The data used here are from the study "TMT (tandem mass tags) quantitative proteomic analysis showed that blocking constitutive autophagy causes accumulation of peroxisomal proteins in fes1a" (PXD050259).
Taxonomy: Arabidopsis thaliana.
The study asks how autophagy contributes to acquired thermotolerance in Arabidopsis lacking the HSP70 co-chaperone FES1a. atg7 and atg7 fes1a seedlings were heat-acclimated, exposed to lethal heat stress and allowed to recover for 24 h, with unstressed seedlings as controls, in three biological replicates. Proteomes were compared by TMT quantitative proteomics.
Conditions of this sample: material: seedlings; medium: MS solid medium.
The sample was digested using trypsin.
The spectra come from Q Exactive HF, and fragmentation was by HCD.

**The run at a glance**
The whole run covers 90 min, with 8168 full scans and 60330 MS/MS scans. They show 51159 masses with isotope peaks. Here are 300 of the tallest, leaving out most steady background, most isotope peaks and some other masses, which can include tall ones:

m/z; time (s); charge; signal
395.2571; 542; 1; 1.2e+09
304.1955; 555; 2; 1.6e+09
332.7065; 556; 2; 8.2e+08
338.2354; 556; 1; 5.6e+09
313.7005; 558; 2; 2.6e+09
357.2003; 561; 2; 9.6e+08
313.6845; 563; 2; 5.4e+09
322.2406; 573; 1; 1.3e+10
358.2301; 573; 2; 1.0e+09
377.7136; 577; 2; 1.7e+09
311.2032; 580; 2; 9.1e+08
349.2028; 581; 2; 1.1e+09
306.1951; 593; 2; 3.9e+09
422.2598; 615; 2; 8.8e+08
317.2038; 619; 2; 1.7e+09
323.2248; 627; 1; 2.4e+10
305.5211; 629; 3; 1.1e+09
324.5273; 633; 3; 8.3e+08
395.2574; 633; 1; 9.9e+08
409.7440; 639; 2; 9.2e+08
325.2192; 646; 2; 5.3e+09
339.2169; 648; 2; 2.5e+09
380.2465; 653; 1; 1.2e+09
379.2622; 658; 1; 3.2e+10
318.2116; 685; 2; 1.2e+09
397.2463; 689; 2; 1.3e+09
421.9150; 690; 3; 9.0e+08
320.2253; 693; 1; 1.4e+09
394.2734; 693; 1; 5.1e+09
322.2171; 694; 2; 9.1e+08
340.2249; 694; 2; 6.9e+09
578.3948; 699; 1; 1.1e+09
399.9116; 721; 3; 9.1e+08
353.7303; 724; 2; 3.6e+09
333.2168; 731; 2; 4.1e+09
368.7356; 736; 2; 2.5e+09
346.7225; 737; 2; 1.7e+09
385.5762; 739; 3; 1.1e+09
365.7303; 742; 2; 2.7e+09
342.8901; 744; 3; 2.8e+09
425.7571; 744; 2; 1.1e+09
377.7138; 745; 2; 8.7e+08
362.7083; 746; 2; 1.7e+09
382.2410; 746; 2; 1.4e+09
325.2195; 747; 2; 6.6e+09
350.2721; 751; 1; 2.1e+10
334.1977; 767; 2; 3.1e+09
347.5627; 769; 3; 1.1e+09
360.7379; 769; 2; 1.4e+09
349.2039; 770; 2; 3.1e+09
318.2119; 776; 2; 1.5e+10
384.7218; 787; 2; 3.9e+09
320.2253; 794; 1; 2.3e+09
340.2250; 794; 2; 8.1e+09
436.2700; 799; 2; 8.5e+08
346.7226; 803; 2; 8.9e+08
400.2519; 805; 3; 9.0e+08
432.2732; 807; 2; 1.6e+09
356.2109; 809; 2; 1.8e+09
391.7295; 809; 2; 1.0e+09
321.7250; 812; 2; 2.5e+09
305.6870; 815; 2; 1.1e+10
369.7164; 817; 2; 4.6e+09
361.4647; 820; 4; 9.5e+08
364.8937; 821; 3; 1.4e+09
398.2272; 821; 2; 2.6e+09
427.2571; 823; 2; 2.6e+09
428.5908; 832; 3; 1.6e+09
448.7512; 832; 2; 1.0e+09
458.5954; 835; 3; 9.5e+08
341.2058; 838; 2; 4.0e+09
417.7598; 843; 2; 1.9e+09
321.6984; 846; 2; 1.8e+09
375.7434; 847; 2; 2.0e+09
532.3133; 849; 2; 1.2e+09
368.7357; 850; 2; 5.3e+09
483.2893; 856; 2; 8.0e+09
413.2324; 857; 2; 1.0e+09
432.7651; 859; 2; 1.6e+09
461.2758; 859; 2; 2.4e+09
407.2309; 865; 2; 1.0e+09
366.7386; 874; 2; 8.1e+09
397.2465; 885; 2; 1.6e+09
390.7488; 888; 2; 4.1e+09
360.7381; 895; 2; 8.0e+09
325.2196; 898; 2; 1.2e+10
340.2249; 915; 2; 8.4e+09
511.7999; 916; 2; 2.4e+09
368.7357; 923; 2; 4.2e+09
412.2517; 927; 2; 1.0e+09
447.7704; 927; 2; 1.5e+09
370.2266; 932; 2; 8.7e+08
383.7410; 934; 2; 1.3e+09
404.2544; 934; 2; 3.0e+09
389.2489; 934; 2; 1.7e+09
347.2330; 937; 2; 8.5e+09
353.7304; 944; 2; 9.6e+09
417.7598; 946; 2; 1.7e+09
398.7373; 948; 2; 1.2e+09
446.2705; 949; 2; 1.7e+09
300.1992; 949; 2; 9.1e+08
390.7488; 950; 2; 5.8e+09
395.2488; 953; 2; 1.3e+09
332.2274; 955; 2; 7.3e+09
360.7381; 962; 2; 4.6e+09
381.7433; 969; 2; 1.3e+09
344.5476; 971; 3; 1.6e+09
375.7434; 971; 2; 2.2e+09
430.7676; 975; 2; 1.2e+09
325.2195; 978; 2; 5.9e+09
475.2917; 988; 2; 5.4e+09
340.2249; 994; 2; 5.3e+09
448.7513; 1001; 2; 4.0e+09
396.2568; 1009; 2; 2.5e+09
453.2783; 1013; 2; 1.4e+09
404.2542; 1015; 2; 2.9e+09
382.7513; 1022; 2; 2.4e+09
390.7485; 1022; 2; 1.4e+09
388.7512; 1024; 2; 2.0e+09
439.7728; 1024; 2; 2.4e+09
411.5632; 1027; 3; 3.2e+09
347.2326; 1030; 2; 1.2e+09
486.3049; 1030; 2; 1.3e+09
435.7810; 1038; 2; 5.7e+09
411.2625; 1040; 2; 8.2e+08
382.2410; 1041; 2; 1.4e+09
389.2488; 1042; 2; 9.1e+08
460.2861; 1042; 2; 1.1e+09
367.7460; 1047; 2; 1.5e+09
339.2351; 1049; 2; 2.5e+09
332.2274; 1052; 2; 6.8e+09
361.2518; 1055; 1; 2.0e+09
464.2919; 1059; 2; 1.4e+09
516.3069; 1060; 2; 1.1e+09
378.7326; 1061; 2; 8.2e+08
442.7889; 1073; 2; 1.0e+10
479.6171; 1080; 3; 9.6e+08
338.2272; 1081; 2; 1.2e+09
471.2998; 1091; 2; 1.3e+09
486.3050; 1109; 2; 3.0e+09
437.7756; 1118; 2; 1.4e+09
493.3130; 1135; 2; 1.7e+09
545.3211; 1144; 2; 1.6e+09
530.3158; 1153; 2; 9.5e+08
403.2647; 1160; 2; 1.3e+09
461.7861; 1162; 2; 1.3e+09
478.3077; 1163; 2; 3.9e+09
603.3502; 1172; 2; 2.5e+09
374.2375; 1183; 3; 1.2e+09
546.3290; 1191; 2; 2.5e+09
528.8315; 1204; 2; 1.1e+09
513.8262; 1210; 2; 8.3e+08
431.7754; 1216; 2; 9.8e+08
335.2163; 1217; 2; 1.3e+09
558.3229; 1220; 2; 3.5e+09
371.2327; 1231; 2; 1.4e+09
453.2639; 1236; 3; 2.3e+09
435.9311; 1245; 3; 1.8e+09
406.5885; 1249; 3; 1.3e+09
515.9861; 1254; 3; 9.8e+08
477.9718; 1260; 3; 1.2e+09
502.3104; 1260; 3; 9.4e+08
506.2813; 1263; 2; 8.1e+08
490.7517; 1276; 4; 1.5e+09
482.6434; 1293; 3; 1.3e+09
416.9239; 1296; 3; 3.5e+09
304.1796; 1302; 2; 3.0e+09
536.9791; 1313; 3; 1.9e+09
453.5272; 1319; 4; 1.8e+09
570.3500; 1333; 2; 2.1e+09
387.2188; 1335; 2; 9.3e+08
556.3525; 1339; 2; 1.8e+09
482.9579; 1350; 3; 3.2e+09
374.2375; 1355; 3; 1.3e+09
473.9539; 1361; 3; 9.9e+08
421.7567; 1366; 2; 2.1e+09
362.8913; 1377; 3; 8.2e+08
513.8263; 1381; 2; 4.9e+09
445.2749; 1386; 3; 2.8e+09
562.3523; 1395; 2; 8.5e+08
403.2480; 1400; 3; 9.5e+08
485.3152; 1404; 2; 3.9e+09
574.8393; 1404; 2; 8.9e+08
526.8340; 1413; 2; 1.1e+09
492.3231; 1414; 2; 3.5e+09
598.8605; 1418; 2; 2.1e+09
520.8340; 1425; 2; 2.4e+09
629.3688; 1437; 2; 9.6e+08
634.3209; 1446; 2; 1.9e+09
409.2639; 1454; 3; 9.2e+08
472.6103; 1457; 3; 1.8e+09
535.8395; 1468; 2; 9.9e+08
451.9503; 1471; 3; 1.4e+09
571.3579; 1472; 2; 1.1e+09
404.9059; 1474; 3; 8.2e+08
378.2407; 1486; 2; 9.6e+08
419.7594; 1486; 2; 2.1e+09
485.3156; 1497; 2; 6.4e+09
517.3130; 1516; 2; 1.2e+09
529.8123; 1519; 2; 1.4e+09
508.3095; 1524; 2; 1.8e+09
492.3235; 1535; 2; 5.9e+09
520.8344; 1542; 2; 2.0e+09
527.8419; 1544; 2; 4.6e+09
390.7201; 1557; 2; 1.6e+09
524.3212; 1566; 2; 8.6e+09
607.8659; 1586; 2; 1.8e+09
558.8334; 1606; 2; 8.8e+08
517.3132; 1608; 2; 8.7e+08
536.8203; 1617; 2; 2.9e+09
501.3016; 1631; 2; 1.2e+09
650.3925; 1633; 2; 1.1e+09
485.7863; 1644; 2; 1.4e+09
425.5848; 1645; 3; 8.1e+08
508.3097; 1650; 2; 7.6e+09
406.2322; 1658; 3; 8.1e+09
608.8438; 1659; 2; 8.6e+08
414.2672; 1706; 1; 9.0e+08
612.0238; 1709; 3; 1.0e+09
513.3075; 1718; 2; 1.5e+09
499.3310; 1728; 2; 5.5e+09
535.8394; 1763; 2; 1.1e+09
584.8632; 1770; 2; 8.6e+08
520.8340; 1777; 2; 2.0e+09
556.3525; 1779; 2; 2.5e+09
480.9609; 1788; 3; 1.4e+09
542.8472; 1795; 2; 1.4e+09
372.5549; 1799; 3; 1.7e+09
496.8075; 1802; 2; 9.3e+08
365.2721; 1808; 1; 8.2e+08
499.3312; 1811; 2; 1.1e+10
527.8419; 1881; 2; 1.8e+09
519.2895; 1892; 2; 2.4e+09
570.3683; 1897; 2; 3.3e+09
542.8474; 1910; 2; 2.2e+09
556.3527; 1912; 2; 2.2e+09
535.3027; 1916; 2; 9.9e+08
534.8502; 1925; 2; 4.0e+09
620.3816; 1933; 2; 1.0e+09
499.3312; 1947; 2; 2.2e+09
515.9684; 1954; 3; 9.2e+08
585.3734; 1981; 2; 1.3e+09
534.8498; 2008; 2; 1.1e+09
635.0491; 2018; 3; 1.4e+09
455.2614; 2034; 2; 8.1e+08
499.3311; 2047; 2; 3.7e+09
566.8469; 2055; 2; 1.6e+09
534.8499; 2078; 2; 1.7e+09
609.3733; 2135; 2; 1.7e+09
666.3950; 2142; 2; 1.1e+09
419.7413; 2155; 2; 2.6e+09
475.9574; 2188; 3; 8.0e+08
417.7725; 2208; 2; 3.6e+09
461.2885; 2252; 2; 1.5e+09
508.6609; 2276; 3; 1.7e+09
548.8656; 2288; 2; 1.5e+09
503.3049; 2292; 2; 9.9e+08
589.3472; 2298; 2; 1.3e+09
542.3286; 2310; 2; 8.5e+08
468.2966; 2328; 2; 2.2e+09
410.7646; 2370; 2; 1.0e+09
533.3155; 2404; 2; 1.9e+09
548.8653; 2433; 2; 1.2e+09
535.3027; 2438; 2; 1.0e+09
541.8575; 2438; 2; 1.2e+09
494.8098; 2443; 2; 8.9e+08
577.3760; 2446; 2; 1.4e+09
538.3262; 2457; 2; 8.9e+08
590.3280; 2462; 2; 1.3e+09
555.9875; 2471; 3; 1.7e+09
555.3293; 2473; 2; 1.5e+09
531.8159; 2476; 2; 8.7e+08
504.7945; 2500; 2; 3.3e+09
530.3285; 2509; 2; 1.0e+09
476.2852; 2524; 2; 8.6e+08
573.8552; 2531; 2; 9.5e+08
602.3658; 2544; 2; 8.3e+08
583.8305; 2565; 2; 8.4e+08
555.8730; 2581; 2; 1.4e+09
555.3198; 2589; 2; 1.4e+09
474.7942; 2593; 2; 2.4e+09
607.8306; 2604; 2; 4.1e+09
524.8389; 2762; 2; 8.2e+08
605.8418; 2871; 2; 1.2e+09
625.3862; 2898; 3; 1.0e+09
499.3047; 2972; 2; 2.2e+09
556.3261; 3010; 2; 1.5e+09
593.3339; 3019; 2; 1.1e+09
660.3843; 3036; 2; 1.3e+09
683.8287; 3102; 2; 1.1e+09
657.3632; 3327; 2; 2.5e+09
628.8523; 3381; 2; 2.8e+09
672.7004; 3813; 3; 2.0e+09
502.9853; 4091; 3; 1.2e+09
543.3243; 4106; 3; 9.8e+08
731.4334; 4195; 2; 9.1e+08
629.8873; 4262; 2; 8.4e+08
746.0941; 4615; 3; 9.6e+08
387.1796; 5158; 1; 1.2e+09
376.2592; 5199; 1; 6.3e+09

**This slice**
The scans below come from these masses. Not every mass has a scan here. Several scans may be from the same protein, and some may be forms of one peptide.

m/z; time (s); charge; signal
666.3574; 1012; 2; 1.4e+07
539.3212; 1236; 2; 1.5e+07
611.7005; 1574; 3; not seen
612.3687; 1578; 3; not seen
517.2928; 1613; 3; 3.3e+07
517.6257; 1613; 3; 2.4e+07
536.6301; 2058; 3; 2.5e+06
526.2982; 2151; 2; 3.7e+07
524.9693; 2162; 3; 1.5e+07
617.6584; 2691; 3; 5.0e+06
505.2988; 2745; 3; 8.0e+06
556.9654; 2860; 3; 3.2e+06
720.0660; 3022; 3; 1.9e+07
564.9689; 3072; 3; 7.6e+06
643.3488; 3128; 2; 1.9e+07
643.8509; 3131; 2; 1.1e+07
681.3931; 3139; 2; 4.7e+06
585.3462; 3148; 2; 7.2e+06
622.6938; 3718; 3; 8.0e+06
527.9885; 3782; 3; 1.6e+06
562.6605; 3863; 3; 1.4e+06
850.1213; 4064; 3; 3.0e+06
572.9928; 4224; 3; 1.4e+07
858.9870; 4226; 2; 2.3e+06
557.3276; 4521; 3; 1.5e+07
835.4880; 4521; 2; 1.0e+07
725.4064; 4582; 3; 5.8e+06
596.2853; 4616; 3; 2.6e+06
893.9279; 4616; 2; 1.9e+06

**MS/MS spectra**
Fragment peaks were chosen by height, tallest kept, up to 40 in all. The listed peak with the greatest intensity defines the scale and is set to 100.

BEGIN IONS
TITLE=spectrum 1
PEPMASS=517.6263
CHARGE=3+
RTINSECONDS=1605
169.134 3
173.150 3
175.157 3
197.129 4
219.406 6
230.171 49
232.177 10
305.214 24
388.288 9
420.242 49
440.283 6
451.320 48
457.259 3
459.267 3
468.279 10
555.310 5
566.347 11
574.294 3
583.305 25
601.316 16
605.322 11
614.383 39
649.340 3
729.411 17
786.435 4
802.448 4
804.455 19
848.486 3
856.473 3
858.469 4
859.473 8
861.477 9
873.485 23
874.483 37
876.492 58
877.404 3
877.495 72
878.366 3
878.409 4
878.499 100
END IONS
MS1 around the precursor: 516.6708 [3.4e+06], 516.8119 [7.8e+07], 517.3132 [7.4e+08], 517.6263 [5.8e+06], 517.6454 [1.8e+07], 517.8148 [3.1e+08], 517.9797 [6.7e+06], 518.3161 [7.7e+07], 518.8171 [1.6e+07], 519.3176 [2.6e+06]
Suggested sequence: (+304.21)-GENPYPHK(+304.21) picked at isotope +1 (confidence 25%); else (+304.21)-MTRQDYK(+304.21) picked at isotope +1 (confidence 20%); else another sequence or form (confidence 55%)
From: Lysine--tRNA ligase, cytoplasmic (At3g11710, Q9ZPI1), if the peptide is right
Fragment ions, assuming the first: y1 (451.32), y4 (848.49), b3 (605.32), intact tag (305.21)

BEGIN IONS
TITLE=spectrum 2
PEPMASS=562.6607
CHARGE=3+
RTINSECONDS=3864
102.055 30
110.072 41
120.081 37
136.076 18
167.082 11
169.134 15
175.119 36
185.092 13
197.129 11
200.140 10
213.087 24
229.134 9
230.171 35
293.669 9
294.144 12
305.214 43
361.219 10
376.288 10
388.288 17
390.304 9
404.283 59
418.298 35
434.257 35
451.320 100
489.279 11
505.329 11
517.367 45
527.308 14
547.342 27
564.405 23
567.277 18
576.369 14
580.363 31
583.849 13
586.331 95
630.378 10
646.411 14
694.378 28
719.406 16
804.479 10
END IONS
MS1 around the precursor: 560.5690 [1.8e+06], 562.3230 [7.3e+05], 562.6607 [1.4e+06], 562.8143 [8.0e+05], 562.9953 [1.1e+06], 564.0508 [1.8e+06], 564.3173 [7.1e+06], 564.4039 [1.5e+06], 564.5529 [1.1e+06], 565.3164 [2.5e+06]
Suggested sequence: (+304.21)-IEM(+15.99)IGELEK(+304.21) (confidence 98%)
From: Lysine--tRNA ligase, cytoplasmic (At3g11710, Q9ZPI1)
Fragment ions: y1 (451.32), y2 (580.36), b1 (418.30), b2 (547.34), b3 (694.38), y4-H2O (804.48), b3-CH4SO (630.38), a1 (390.30), immonium E (102.06), intact tag (305.21)

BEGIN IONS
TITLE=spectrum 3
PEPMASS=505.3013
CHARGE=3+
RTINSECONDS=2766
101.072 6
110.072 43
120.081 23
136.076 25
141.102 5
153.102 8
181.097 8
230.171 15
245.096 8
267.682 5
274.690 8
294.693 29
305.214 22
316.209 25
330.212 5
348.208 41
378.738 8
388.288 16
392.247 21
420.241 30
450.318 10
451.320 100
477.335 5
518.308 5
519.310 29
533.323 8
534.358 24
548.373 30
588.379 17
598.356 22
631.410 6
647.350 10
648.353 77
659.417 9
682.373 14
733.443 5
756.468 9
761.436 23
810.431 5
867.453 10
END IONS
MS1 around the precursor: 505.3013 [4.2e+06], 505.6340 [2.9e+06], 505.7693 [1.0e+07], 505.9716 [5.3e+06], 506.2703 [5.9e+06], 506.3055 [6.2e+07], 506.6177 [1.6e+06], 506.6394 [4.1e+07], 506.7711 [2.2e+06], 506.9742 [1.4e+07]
Suggested sequence: (+304.21)-DVYQGVPK(+304.21) (confidence 99%)
From: Vacuolar-processing enzyme gamma-isozyme (At4g32940, Q39119)
Fragment ions: y1 (451.32), y2 (548.37), y2²⁺ (274.69), b1 (420.24), b2 (519.31), b3 (682.37), b4 (810.43), b5 (867.45), a1 (392.25), immonium Q (101.07), immonium Y (136.08), intact tag (305.21)

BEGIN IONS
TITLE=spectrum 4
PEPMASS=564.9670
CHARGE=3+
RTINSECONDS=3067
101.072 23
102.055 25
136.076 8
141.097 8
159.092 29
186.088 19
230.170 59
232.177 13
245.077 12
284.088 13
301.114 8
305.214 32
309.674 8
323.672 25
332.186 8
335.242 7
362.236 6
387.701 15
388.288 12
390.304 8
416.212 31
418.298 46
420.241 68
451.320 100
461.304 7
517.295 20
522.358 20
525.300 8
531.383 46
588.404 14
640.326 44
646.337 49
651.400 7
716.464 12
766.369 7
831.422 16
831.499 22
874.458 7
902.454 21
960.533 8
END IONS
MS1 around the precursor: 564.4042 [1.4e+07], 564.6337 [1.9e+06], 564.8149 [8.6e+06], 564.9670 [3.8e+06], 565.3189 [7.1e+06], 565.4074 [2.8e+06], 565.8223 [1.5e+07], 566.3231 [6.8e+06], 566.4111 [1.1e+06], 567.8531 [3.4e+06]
Suggested sequence: (+304.21)-GYDWSQEAK(+304.21) picked at isotope +1 (confidence 95%)
From: COP9 signalosome complex subunit 8 (CSN8, P43255)
Fragment ions: y1 (451.32), y2 (522.36), y3 (651.40), b1 (362.24), b2 (525.30), b3 (640.33), immonium Q (101.07), immonium E (102.06), immonium Y (136.08), immonium W (159.09), intact tag (305.21)

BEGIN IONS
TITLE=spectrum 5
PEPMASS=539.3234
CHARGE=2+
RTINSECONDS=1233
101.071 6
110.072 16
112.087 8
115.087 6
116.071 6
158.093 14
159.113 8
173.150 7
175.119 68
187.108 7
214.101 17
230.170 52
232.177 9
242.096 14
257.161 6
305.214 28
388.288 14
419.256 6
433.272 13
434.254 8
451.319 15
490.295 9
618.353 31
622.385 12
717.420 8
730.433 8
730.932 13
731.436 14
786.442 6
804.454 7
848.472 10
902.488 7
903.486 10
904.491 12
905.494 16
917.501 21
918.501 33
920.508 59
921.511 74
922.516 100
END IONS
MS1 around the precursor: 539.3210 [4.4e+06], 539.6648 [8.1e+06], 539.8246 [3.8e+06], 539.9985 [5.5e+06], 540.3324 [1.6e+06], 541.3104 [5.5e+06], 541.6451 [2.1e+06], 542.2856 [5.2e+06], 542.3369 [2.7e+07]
Suggested sequence: (+304.21)-GAGQVSVR (confidence 99%)
From: Translocase of chloroplast 132, chloroplastic (TOC132, Q9SLF3)
Fragment ions: y1 (175.12), b2 (433.27), b3 (490.30), b4 (618.35), b5 (717.42), b6 (804.45), y1-NH3 (158.09), y2-NH3 (257.16), b6-H2O (786.44), immonium Q (101.07), immonium R-NH3 (112.09), intact tag (305.21)

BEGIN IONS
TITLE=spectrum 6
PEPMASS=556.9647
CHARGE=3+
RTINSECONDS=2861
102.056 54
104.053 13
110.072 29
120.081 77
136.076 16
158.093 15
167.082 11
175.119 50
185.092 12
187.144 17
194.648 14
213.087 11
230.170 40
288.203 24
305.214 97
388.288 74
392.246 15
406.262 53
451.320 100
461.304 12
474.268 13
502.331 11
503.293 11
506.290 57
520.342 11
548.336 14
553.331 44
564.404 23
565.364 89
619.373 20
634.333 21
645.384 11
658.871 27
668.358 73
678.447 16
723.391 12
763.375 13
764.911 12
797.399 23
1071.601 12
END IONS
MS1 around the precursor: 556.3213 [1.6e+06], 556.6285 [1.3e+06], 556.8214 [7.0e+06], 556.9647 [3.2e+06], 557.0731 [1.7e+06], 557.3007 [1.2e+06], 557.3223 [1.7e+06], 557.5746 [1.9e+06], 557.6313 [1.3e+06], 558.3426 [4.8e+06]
Suggested sequence: (+304.21)-SNLTNAEMTNLR picked at isotope +1 (confidence 98%)
From: CRS1 / YhbY (CRM) domain-containing protein (EMB1865, Q9LS51)
Fragment ions: y1 (175.12), y2 (288.20), y4 (503.29), y5 (634.33), y6 (763.38), b1 (392.25), b2 (506.29), b3 (619.37), y1-NH3 (158.09), immonium E (102.06), immonium M (104.05), intact tag (305.21)

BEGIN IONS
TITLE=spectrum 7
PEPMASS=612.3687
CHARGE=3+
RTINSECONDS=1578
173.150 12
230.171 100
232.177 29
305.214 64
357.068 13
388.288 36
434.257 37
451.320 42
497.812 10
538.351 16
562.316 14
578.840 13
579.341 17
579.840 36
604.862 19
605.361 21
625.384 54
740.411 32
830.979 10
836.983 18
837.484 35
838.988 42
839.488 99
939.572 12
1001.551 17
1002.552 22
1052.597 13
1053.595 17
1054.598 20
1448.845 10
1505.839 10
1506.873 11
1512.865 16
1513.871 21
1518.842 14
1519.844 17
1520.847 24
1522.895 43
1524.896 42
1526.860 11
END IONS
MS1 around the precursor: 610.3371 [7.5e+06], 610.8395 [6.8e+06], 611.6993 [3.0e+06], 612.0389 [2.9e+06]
Suggested sequence: (+304.21)-EQK(+304.21)VDSSK(+304.21) picked at isotope +2 (confidence 99%)
From: COP9 signalosome complex subunit 8 (CSN8, P43255)
Fragment ions: y1 (451.32), y2 (538.35), y3 (625.38), y4 (740.41), b1 (434.26), b2 (562.32), b3²⁺ (497.81), b5²⁺ (604.86), intact tag (305.21), b5²⁺ isotope (605.36)

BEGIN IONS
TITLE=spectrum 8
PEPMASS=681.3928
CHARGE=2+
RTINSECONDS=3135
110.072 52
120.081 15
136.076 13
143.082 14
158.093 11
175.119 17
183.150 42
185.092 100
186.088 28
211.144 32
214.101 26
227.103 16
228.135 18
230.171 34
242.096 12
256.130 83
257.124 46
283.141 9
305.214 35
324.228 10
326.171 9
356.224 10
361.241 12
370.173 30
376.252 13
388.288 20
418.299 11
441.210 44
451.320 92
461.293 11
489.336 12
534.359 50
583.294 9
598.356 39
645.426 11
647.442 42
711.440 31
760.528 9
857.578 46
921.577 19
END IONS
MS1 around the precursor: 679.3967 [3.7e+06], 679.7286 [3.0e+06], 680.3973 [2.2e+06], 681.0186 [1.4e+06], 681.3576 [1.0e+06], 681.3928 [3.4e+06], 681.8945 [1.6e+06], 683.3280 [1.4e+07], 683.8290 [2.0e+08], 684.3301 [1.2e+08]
Suggested sequence: (+42.01)-AAANAPIIM(+15.99)K(+304.21) (confidence 99%)
From: Clathrin heavy chain 1 (CHC1, Q0WNJ6)
Fragment ions: y1 (451.32), y2 (598.36), y3 (711.44), y5 (921.58), y5²⁺ (461.29), b2 (185.09), b3 (256.13), b4 (370.17), b5 (441.21), y2-CH4SO (534.36), y3-CH4SO (647.44), y4-CH4SO (760.53), y5-CH4SO (857.58), a3 (228.14), internal AA (143.08), internal AN-CO (158.09), internal PI-CO (183.15), internal AN (186.09), internal PI (211.14), internal AAN (257.12), internal NAP (283.14), internal PII (324.23), intact tag (305.21)

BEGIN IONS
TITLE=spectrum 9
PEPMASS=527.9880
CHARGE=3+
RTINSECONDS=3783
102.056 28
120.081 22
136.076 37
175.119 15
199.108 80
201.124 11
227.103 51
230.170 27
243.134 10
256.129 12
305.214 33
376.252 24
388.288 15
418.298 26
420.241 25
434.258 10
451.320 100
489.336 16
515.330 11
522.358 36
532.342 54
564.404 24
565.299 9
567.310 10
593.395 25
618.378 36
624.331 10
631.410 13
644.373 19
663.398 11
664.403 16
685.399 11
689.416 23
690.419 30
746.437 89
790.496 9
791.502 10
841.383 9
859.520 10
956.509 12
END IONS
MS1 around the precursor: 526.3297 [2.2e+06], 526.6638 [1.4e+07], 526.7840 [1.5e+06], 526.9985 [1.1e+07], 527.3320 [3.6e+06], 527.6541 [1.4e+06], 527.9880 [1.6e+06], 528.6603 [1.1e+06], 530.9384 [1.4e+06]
Suggested sequence: no confident match

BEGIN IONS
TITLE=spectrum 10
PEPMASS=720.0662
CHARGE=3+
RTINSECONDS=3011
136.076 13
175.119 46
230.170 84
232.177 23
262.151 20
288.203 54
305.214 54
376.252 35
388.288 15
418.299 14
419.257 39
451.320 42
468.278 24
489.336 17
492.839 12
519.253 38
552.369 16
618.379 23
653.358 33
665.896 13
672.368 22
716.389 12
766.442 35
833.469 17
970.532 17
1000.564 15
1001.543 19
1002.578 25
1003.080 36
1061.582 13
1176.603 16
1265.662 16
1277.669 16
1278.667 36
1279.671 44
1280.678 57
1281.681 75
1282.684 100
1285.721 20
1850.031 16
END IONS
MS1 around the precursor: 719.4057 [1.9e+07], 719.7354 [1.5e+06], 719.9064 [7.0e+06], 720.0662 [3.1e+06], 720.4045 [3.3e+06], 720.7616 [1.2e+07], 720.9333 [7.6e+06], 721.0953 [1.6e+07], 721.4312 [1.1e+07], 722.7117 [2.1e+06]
Suggested sequence: (+304.21)-NPEAYVLK(+304.21)DQESR picked at isotope +1 (confidence 85%); else another sequence or form (confidence 15%)
From: Lysine--tRNA ligase, cytoplasmic (At3g11710, Q9ZPI1)
Fragment ions: y1 (175.12), y2 (262.15), y4 (519.25), b1 (419.26), b4 (716.39), immonium Y (136.08), intact tag (305.21)

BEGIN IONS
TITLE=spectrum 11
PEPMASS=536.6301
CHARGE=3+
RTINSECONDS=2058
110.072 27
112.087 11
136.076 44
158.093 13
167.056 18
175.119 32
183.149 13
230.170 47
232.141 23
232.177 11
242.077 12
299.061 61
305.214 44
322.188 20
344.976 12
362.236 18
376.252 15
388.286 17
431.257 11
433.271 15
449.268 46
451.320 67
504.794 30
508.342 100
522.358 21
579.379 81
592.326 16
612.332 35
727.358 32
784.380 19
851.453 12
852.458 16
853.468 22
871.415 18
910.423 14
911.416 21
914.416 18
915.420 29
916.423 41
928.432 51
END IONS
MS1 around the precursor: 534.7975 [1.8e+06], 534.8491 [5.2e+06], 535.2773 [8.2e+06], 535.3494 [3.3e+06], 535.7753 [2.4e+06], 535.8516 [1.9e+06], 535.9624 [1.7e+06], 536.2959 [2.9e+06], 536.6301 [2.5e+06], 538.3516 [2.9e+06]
Suggested sequence: (+304.21)-GSYDGSGVAGK(+304.21) picked at isotope +2 (confidence 99%)
From: Brefeldin A-inhibited guanine nucleotide-exchange protein 3 (BIG3, Q9LPC5)
Fragment ions: y1 (451.32), y2 (508.34), y3 (579.38), b1 (362.24), b2 (449.27), b3 (612.33), b4 (727.36), b5 (784.38), b6 (871.42), b7 (928.43), b2-H2O (431.26), b7-H2O (910.42), immonium Y (136.08), intact tag (305.21)

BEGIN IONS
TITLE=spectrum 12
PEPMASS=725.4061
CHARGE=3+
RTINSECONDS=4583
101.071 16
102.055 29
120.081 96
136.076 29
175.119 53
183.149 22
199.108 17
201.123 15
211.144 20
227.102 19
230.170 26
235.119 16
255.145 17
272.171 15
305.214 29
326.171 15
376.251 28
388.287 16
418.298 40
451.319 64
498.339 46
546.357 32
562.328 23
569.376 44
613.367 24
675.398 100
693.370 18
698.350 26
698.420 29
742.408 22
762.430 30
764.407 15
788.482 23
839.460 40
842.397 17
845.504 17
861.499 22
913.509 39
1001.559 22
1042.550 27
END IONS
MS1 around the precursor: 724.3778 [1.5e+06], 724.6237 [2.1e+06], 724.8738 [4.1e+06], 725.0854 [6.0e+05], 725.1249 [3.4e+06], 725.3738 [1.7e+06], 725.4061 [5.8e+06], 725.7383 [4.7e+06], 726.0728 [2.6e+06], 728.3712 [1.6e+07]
Suggested sequence: (+304.21)-LQELGSSLESQEAPLLR (confidence 99%)
From: Brefeldin A-inhibited guanine nucleotide-exchange protein 3 (BIG3, Q9LPC5)
Fragment ions: y1 (175.12), y4 (498.34), y5 (569.38), y6 (698.42), y8 (913.51), y9 (1042.55), b1 (418.30), b2 (546.36), b3 (675.40), b4 (788.48), b5 (845.50), b7-H2O (1001.56), immonium Q (101.07), immonium E (102.06), intact tag (305.21)

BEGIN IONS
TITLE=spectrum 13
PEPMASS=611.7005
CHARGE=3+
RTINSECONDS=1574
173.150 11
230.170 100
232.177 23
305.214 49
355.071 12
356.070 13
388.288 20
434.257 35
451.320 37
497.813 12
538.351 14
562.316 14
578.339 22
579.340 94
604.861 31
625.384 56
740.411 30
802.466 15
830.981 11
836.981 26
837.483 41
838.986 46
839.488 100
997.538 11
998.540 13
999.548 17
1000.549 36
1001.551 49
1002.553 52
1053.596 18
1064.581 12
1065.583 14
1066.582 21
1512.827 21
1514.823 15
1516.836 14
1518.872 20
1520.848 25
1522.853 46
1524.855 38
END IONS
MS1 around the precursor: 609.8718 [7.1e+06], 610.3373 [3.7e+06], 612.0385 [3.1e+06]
Suggested sequence: (+304.21)-EQK(+304.21)VDSSK(+304.21) (confidence 99%)
From: COP9 signalosome complex subunit 8 (CSN8, P43255)
Fragment ions: y1 (451.32), y2 (538.35), y3 (625.38), y4 (740.41), y5 (839.49), b1 (434.26), b2 (562.32), b3²⁺ (497.81), b5²⁺ (604.86), intact tag (305.21)

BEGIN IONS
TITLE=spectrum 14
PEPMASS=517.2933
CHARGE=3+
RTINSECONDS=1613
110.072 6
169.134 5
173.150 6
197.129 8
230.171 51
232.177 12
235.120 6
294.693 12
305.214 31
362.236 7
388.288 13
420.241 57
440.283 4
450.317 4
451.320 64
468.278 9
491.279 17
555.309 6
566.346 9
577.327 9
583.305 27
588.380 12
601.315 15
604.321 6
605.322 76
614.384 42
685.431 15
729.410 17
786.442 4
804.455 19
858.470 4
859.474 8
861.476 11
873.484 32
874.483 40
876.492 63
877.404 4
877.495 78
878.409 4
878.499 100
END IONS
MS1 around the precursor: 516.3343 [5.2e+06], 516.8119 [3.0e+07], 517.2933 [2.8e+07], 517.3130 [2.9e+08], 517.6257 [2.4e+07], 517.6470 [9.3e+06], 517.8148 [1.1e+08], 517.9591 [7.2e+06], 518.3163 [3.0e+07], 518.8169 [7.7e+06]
Suggested sequence: (+304.21)-GENPYPHK(+304.21) (confidence 99%)
From: Lysine--tRNA ligase, cytoplasmic (At3g11710, Q9ZPI1)
Fragment ions: y1 (451.32), y2 (588.38), y2²⁺ (294.69), y3 (685.43), b1 (362.24), b2 (491.28), b3 (605.32), a3 (577.33), immonium H (110.07), intact tag (305.21)

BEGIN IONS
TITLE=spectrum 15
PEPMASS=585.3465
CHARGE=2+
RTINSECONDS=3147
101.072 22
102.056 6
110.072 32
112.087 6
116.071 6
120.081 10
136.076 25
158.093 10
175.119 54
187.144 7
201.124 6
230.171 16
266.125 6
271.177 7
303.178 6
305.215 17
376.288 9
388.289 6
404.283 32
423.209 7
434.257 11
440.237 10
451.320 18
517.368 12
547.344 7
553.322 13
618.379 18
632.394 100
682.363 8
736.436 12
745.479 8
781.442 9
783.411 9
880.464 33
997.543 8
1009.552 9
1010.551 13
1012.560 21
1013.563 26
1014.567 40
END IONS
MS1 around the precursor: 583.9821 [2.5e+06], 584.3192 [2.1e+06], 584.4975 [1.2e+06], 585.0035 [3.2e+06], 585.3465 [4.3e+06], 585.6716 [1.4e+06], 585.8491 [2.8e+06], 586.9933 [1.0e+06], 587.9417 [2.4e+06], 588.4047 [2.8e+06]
Suggested sequence: (+304.21)-ELAYTLR (confidence 70%); else (+304.21)-ELAYTIR (confidence 30%)
From: Translocase of chloroplast 132, chloroplastic (TOC132, Q9SLF3) (or a close relative)
Fragment ions, assuming the first: y1 (175.12), y6 (736.44), b1 (434.26), b2 (547.34), b3 (618.38), b4 (781.44), y1-NH3 (158.09), y2-NH3 (271.18), y5-H2O²⁺ (303.18), immonium E (102.06), immonium R-NH3 (112.09), immonium Y (136.08), intact tag (305.22)
Probably mixed in: (+304.21)-VLDIQPTEIHQR (3+), giving y3 (440.24), b2 (517.37), y4 (553.32), b3 (632.39), y5 (682.36), b4 (745.48), y6 (783.41), y7 (880.46)

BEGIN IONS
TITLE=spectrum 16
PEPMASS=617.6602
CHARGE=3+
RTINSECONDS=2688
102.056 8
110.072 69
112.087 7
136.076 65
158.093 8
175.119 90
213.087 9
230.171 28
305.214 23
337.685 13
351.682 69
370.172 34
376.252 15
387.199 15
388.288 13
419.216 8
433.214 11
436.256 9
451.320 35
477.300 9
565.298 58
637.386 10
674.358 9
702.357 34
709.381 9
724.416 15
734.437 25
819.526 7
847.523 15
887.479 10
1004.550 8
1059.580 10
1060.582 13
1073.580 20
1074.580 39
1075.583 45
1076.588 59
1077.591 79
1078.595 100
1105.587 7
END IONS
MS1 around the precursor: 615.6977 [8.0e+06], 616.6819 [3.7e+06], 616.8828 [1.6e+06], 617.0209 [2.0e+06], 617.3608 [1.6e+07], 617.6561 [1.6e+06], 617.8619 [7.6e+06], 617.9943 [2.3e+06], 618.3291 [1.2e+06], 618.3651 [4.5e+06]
Suggested sequence: (+304.21)-MEHYVYSGEK(+304.21) (confidence 99%)
From: GAG1At protein (AN1_LOCUS1733, A0A654EFE4)
Fragment ions: y1 (451.32), y3 (637.39), y4 (724.42), y5 (887.48), b1 (436.26), b2 (565.30), b3 (702.36), b3²⁺ (351.68), b4²⁺ (433.21), a3 (674.36), immonium E (102.06), immonium H (110.07), immonium Y (136.08), intact tag (305.21)

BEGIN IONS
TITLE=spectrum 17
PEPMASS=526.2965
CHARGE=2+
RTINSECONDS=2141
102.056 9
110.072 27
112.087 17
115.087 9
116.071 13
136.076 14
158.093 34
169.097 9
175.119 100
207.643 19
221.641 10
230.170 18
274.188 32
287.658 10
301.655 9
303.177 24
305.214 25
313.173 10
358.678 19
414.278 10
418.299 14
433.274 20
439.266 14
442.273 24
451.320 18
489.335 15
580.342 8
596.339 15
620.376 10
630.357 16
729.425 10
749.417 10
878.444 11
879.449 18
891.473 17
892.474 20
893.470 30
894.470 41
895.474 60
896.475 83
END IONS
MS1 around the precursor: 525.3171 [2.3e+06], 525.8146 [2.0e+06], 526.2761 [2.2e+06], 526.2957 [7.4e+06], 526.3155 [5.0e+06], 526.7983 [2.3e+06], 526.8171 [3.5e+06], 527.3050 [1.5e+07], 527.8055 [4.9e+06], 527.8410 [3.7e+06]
Suggested sequence: (+304.21)-LAMEAGR (confidence 99%)
From: UDP-glycosyltransferase 75B1 (UGT75B1, Q9LR44)
Fragment ions: y1 (175.12), y3 (303.18), b1 (418.30), b2 (489.34), b3 (620.38), b4 (749.42), y1-NH3 (158.09), immonium E (102.06), immonium R-NH3 (112.09), intact tag (305.21)

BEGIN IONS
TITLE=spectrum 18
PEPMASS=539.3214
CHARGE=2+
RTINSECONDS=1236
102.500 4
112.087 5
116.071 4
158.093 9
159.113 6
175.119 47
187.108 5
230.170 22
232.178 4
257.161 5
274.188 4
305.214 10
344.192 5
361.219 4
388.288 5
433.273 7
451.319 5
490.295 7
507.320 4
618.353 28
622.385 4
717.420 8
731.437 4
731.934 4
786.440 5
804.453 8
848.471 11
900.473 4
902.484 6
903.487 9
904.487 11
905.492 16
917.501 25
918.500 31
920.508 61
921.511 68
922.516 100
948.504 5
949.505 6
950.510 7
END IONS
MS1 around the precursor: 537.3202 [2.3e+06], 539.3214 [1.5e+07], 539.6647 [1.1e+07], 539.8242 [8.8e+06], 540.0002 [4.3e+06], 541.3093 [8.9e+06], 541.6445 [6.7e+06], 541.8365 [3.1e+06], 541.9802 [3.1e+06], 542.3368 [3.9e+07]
The same precursor as scan 5 and at about the same time. Shared peaks include scan 5's b2, b3, b4, b5, b6 and y1.
Suggested sequence: (+304.21)-GAGQVSVR (confidence 99%)
From: Translocase of chloroplast 132, chloroplastic (TOC132, Q9SLF3)
Fragment ions: y1 (175.12), y2 (274.19), y3 (361.22), b2 (433.27), b3 (490.30), b4 (618.35), b5 (717.42), b6 (804.45), y1-NH3 (158.09), y2-NH3 (257.16), y3-NH3 (344.19), b6-H2O (786.44), immonium R-NH3 (112.09), intact tag (305.21)

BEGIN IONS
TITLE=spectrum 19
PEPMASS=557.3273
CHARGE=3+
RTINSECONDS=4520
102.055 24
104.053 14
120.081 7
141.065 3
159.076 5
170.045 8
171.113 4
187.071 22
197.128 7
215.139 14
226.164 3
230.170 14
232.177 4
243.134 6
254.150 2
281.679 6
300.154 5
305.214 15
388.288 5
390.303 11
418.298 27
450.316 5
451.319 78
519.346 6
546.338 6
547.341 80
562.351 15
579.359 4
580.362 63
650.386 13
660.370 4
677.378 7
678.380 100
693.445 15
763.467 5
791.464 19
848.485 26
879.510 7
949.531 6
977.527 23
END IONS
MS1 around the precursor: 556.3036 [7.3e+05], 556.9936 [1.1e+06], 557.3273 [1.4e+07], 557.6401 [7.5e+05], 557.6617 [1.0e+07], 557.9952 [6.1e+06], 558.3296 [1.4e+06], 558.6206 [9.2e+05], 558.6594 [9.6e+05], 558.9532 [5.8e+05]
Against scan 2, this peptide measures about 16.00 Da lighter. Recurring here: scan 2's b1, b2, y1 and y2. Shifted by that mass: scan 2's b3 to 678.38.
Suggested sequence: (+304.21)-IEMIGELEK(+304.21) (confidence 99%)
From: Lysine--tRNA ligase, cytoplasmic (At3g11710, Q9ZPI1)
Fragment ions: y1 (451.32), y1²⁺ (226.16), y2 (580.36), y3 (693.45), y5 (879.51), b1 (418.30), b2 (547.34), b3 (678.38), b4 (791.46), b5 (848.49), b6 (977.53), y2-H2O (562.35), y2-H2O²⁺ (281.68), b3-H2O (660.37), a1 (390.30), a2 (519.35), a3 (650.39), a4 (763.47), a6 (949.53), internal GE-CO (159.08), internal IG (171.11), internal GE (187.07), internal EL-CO (215.14), internal EL (243.13), internal IGE (300.15), immonium E (102.06), immonium M (104.05), intact tag (305.21)

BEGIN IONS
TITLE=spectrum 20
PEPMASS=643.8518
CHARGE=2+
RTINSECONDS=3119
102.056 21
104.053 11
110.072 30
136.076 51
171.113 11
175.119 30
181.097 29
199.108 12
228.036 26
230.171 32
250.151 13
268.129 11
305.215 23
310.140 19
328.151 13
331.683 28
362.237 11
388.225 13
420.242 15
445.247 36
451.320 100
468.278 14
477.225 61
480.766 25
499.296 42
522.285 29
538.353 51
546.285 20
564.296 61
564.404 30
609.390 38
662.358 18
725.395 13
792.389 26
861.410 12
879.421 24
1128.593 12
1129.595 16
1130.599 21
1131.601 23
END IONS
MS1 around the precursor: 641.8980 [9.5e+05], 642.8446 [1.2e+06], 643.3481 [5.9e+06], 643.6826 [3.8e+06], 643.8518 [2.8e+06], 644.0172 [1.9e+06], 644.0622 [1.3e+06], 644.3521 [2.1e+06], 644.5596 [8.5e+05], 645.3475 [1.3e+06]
Suggested sequence: (+304.21)-YLIDAC(+57.02)AR picked at isotope +1 (confidence 45%); else another sequence or form (confidence 55%)
From: Lysine--tRNA ligase, cytoplasmic (At3g11710, Q9ZPI1), if the peptide is right
Fragment ions: y1 (175.12), y4 (477.23), b1 (468.28), immonium Y (136.08), intact tag (305.22)

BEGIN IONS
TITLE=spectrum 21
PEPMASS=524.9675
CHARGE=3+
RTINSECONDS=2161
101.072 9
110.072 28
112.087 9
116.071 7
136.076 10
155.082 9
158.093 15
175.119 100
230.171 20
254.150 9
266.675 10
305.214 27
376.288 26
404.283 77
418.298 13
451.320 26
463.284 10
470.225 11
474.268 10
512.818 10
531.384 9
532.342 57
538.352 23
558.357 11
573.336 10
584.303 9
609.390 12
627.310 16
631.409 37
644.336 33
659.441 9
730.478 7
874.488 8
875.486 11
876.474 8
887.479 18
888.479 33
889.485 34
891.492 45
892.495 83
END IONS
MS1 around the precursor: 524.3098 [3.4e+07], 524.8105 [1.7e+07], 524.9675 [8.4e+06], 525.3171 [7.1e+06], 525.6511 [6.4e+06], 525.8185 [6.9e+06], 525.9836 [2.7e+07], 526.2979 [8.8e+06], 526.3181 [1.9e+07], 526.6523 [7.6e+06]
Suggested sequence: (+304.21)-VQVM(+15.99)ADASK(+304.21) (confidence 99%)
From: Lysine--tRNA ligase, cytoplasmic (At3g11710, Q9ZPI1)
Fragment ions: y1 (451.32), y2 (538.35), y3 (609.39), b1 (404.28), b2 (532.34), b3 (631.41), a1 (376.29), immonium Q (101.07), intact tag (305.21)

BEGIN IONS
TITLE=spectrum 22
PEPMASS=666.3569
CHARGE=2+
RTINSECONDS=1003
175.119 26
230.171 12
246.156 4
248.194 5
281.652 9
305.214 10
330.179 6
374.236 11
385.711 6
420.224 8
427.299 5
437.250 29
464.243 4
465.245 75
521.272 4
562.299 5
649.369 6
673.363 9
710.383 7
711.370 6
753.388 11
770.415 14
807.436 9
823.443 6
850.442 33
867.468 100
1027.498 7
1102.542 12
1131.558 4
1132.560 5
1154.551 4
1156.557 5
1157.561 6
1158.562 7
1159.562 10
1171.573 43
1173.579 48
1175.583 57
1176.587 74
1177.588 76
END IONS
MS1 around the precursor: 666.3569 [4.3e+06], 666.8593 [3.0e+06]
Suggested sequence: (+304.21)-C(+57.02)PPPQTTAR (confidence 99%)
From: Lysine--tRNA ligase, cytoplasmic (At3g11710, Q9ZPI1)
Fragment ions: y1 (175.12), y2 (246.16), y6 (673.36), y7 (770.42), y7²⁺ (385.71), y8 (867.47), b1 (465.25), b2 (562.30), y3-NH3 (330.18), y7-NH3 (753.39), y8-NH3 (850.44), a1 (437.25), internal PPPQ (420.22), internal PPPQT (521.27), intact tag (305.21)

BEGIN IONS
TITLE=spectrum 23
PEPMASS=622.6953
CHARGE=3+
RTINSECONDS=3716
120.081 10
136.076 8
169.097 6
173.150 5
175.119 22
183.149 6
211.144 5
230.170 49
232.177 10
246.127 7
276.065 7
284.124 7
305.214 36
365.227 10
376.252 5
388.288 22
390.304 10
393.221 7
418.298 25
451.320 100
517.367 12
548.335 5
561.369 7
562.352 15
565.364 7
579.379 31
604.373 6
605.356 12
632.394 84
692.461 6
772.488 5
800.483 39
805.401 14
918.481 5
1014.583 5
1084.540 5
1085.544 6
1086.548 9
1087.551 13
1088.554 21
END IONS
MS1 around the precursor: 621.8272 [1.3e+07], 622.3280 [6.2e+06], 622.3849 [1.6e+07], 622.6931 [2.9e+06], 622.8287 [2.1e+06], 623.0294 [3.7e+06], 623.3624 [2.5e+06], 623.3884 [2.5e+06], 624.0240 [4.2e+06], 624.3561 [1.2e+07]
Suggested sequence: (+304.21)-IVDPAVDC(+57.02)IQK(+304.21) (confidence 99%)
From: Brefeldin A-inhibited guanine nucleotide-exchange protein 3 (BIG3, Q9LPC5)
Fragment ions: y1 (451.32), y2 (579.38), y3 (692.46), b1 (418.30), b2 (517.37), b3 (632.39), b5 (800.48), b7 (1014.58), y2-H2O (561.37), y2-NH3 (562.35), a1 (390.30), a5 (772.49), internal PA (169.10), internal DC(+57.02) (276.07), internal DPA (284.12), intact tag (305.21)

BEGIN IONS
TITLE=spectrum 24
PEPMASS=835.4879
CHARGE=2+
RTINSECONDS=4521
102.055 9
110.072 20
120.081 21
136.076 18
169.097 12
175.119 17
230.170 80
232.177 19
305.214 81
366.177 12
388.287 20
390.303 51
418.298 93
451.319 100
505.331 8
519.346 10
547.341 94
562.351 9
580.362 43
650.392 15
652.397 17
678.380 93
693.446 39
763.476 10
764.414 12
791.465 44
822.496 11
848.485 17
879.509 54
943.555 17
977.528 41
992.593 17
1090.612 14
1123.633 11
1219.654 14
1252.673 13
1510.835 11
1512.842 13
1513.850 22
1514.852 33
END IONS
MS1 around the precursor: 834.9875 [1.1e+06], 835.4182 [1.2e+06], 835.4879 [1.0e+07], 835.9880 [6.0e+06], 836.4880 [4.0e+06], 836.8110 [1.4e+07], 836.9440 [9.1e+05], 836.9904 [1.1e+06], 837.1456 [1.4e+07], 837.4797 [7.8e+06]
Same neutral mass as scan 19, at another charge and at about the same time. The peaks in common include that scan's b3, b4, b5, b6, y1, y2, y3 and y5.
Suggested sequence: (+304.21)-IEMIGELEK(+304.21) (confidence 99%)
From: Lysine--tRNA ligase, cytoplasmic (At3g11710, Q9ZPI1)
Fragment ions: y1 (451.32), y2 (580.36), y3 (693.45), y5 (879.51), y6 (992.59), y7 (1123.63), y8 (1252.67), b1 (418.30), b2 (547.34), b3 (678.38), b4 (791.47), b5 (848.49), b6 (977.53), b7 (1090.61), b8 (1219.65), y2-H2O (562.35), a1 (390.30), a2 (519.35), a3 (650.39), immonium E (102.06), intact tag (305.21)

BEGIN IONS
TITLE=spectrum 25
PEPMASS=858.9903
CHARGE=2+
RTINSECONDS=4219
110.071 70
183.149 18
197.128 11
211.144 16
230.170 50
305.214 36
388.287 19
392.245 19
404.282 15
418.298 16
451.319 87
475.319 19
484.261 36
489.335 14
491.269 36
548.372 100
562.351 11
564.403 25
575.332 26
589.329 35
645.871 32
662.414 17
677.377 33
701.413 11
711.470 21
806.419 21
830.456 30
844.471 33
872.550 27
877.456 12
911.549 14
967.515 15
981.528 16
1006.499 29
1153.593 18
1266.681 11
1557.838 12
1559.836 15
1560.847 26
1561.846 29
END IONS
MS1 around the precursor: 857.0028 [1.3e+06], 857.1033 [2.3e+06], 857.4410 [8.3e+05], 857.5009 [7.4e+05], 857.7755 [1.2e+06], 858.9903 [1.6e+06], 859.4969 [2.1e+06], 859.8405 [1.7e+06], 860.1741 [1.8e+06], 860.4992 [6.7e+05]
Suggested sequence: (+304.21)-SGLDEAEFLK(+304.21) (confidence 99%)
From: Lysine--tRNA ligase, cytoplasmic (At3g11710, Q9ZPI1)
Fragment ions: y1 (451.32), y2 (564.40), y3 (711.47), y5 (911.55), b1 (392.25), b3 (562.35), b4 (677.38), b5 (806.42), b6 (877.46), b7 (1006.50), intact tag (305.21)

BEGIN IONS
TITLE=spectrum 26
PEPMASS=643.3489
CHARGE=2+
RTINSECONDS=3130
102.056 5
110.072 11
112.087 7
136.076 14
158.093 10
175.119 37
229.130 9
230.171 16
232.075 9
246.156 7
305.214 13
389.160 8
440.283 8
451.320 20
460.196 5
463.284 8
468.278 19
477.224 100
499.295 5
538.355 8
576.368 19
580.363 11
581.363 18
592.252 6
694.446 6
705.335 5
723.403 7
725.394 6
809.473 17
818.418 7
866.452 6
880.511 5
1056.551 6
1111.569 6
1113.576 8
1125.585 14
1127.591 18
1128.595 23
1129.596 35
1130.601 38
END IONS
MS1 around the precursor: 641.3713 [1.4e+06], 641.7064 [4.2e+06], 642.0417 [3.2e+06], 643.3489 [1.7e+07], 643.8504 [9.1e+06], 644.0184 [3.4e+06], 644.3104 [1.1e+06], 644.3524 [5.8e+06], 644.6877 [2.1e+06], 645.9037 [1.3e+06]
Suggested sequence: (+304.21)-YLIDAC(+57.02)AR (confidence 99%)
From: Lysine--tRNA ligase, cytoplasmic (At3g11710, Q9ZPI1)
Fragment ions: y1 (175.12), y2 (246.16), y4 (477.22), y5 (592.25), y6 (705.34), y7 (818.42), b1 (468.28), b2 (581.36), b3 (694.45), b4 (809.47), b5 (880.51), b7 (1111.57), y1-NH3 (158.09), y2-NH3 (229.13), y3-NH3 (389.16), y4-NH3 (460.20), a1 (440.28), internal AC(+57.02) (232.08), immonium R-NH3 (112.09), immonium Y (136.08), intact tag (305.21)

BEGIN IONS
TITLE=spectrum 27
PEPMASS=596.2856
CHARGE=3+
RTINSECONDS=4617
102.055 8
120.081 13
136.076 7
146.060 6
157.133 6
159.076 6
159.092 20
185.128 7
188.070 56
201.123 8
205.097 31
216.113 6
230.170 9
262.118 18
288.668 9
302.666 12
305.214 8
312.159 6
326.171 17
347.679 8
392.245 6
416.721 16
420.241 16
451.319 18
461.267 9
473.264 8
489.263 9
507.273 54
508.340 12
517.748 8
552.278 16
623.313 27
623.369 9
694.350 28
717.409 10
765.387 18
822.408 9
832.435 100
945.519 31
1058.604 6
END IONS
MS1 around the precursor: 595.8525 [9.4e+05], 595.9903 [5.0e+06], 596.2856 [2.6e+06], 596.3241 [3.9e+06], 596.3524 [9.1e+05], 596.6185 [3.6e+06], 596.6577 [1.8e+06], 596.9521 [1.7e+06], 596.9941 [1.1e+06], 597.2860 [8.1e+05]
Suggested sequence: (+304.21)-SC(+57.02)AAAGTEC(+57.02)LISGW (confidence 99%)
From: Trypsin (P00761, Sus scrofa), a common contaminant
Fragment ions: y1 (205.10), y2 (262.12), b1 (392.25), b2 (552.28), b3 (623.31), b4 (694.35), b5 (765.39), b6 (822.41), immonium E (102.06), immonium W (159.09), intact tag (305.21)

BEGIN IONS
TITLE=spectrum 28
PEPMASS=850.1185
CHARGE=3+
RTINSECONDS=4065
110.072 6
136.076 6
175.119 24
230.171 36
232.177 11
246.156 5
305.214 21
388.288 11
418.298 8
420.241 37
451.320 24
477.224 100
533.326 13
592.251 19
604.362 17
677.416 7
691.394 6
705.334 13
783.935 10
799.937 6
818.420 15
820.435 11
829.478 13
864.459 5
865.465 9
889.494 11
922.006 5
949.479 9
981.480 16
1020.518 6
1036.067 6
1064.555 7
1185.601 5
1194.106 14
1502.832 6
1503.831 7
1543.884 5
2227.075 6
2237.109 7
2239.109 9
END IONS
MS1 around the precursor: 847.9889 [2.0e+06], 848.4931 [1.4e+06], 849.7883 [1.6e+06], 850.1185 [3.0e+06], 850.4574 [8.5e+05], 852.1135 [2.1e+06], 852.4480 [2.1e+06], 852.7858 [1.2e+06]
Suggested sequence: (+304.21)-DLASEEANK(+304.21)YLIDAC(+57.02)AR picked at isotope +1 (confidence 99%)
From: Lysine--tRNA ligase, cytoplasmic (At3g11710, Q9ZPI1)
Fragment ions: y1 (175.12), y2 (246.16), y4 (477.22), y5 (592.25), y6 (705.33), y7 (818.42), y8 (981.48), y11²⁺ (799.94), y12²⁺ (864.46), y16²⁺ (1064.56), b1 (420.24), b2 (533.33), b3 (604.36), b4 (691.39), b5 (820.44), b6 (949.48), b7 (1020.52), b9²⁺ (783.94), b10²⁺ (865.47), b11²⁺ (922.01), b13²⁺ (1036.07), immonium Y (136.08), intact tag (305.21)

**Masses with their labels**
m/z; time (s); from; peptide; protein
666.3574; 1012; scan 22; (+304.21)-C(+57.02)PPPQTTAR; At3g11710
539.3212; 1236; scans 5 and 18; (+304.21)-GAGQVSVR; TOC132
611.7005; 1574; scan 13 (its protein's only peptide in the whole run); (+304.21)-EQK(+304.21)VDSSK(+304.21); CSN8 (rests on one peptide)
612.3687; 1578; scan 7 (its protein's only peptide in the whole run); (+304.21)-EQK(+304.21)VDSSK(+304.21) picked at isotope +2; CSN8 (rests on one peptide)
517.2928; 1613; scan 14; (+304.21)-GENPYPHK(+304.21); At3g11710
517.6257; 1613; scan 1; (+304.21)-GENPYPHK(+304.21) picked at isotope +1 (only a guess); At3g11710, if the peptide is right
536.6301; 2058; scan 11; (+304.21)-GSYDGSGVAGK(+304.21) picked at isotope +2; BIG3
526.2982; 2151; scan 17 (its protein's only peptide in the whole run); (+304.21)-LAMEAGR; UGT75B1 (rests on one peptide)
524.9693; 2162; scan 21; (+304.21)-VQVM(+15.99)ADASK(+304.21); At3g11710
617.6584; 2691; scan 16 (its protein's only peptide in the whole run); (+304.21)-MEHYVYSGEK(+304.21); GAG1At protein (A0A654EFE4) (rests on one peptide)
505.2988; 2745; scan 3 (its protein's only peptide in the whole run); (+304.21)-DVYQGVPK(+304.21); At4g32940 (rests on one peptide)
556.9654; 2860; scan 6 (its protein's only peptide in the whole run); (+304.21)-SNLTNAEMTNLR picked at isotope +1; CRS1 / YhbY (CRM) domain-containing protein (Q9LS51) (rests on one peptide)
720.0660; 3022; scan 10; (+304.21)-NPEAYVLK(+304.21)DQESR picked at isotope +1; At3g11710
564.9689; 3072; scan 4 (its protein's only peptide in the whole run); (+304.21)-GYDWSQEAK(+304.21) picked at isotope +1; CSN8 (rests on one peptide)
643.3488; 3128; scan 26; (+304.21)-YLIDAC(+57.02)AR; At3g11710
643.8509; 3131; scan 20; (+304.21)-YLIDAC(+57.02)AR picked at isotope +1 (only a guess); At3g11710, if the peptide is right
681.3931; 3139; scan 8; (+42.01)-AAANAPIIM(+15.99)K(+304.21); CHC1
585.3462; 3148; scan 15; (+304.21)-ELAYTLR (I or L uncertain); TOC132 (or a close relative)
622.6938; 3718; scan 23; (+304.21)-IVDPAVDC(+57.02)IQK(+304.21); BIG3
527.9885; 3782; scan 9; unknown; -
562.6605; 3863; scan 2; (+304.21)-IEM(+15.99)IGELEK(+304.21); At3g11710
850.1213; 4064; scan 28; (+304.21)-DLASEEANK(+304.21)YLIDAC(+57.02)AR picked at isotope +1; At3g11710
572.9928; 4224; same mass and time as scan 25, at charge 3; (+304.21)-SGLDEAEFLK(+304.21); At3g11710
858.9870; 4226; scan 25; (+304.21)-SGLDEAEFLK(+304.21); At3g11710
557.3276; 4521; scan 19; (+304.21)-IEMIGELEK(+304.21); At3g11710
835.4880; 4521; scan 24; (+304.21)-IEMIGELEK(+304.21); At3g11710
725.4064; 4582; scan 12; (+304.21)-LQELGSSLESQEAPLLR; BIG3
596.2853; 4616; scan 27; (+304.21)-SC(+57.02)AAAGTEC(+57.02)LISGW; Trypsin (P00761) of Sus scrofa, a contaminant
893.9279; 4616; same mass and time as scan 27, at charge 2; (+304.21)-SC(+57.02)AAAGTEC(+57.02)LISGW; Trypsin (P00761) of Sus scrofa, a contaminant

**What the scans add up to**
- Scans 2, 10, 14, 19, 21, 22, 24, 25, 26 and 28: 8 peptides of Lysine--tRNA ligase, cytoplasmic (At3g11710, Q9ZPI1). These scans cover residues 105-112, 168-186, 250-262, 430-438, 447-463 and 468-476 of its 626 residues. Scans 1 and 20 may belong here too.
- Scans 4, 7 and 13: 2 peptides of COP9 signalosome complex subunit 8 (CSN8, P43255). These scans cover residues 100-108 and 177-184 of its 197 residues.
- Scans 5, 15 and 18: 2 peptides of Translocase of chloroplast 132, chloroplastic (TOC132, Q9SLF3). These scans cover residues 1040-1046 and 1166-1173 of its 1206 residues. 1 of the peptides could also come from a close relative.
- Scans 11, 12 and 23: 3 peptides of Brefeldin A-inhibited guanine nucleotide-exchange protein 3 (BIG3, Q9LPC5). These scans cover residues 97-107, 1026-1036 and 1598-1614 of its 1750 residues.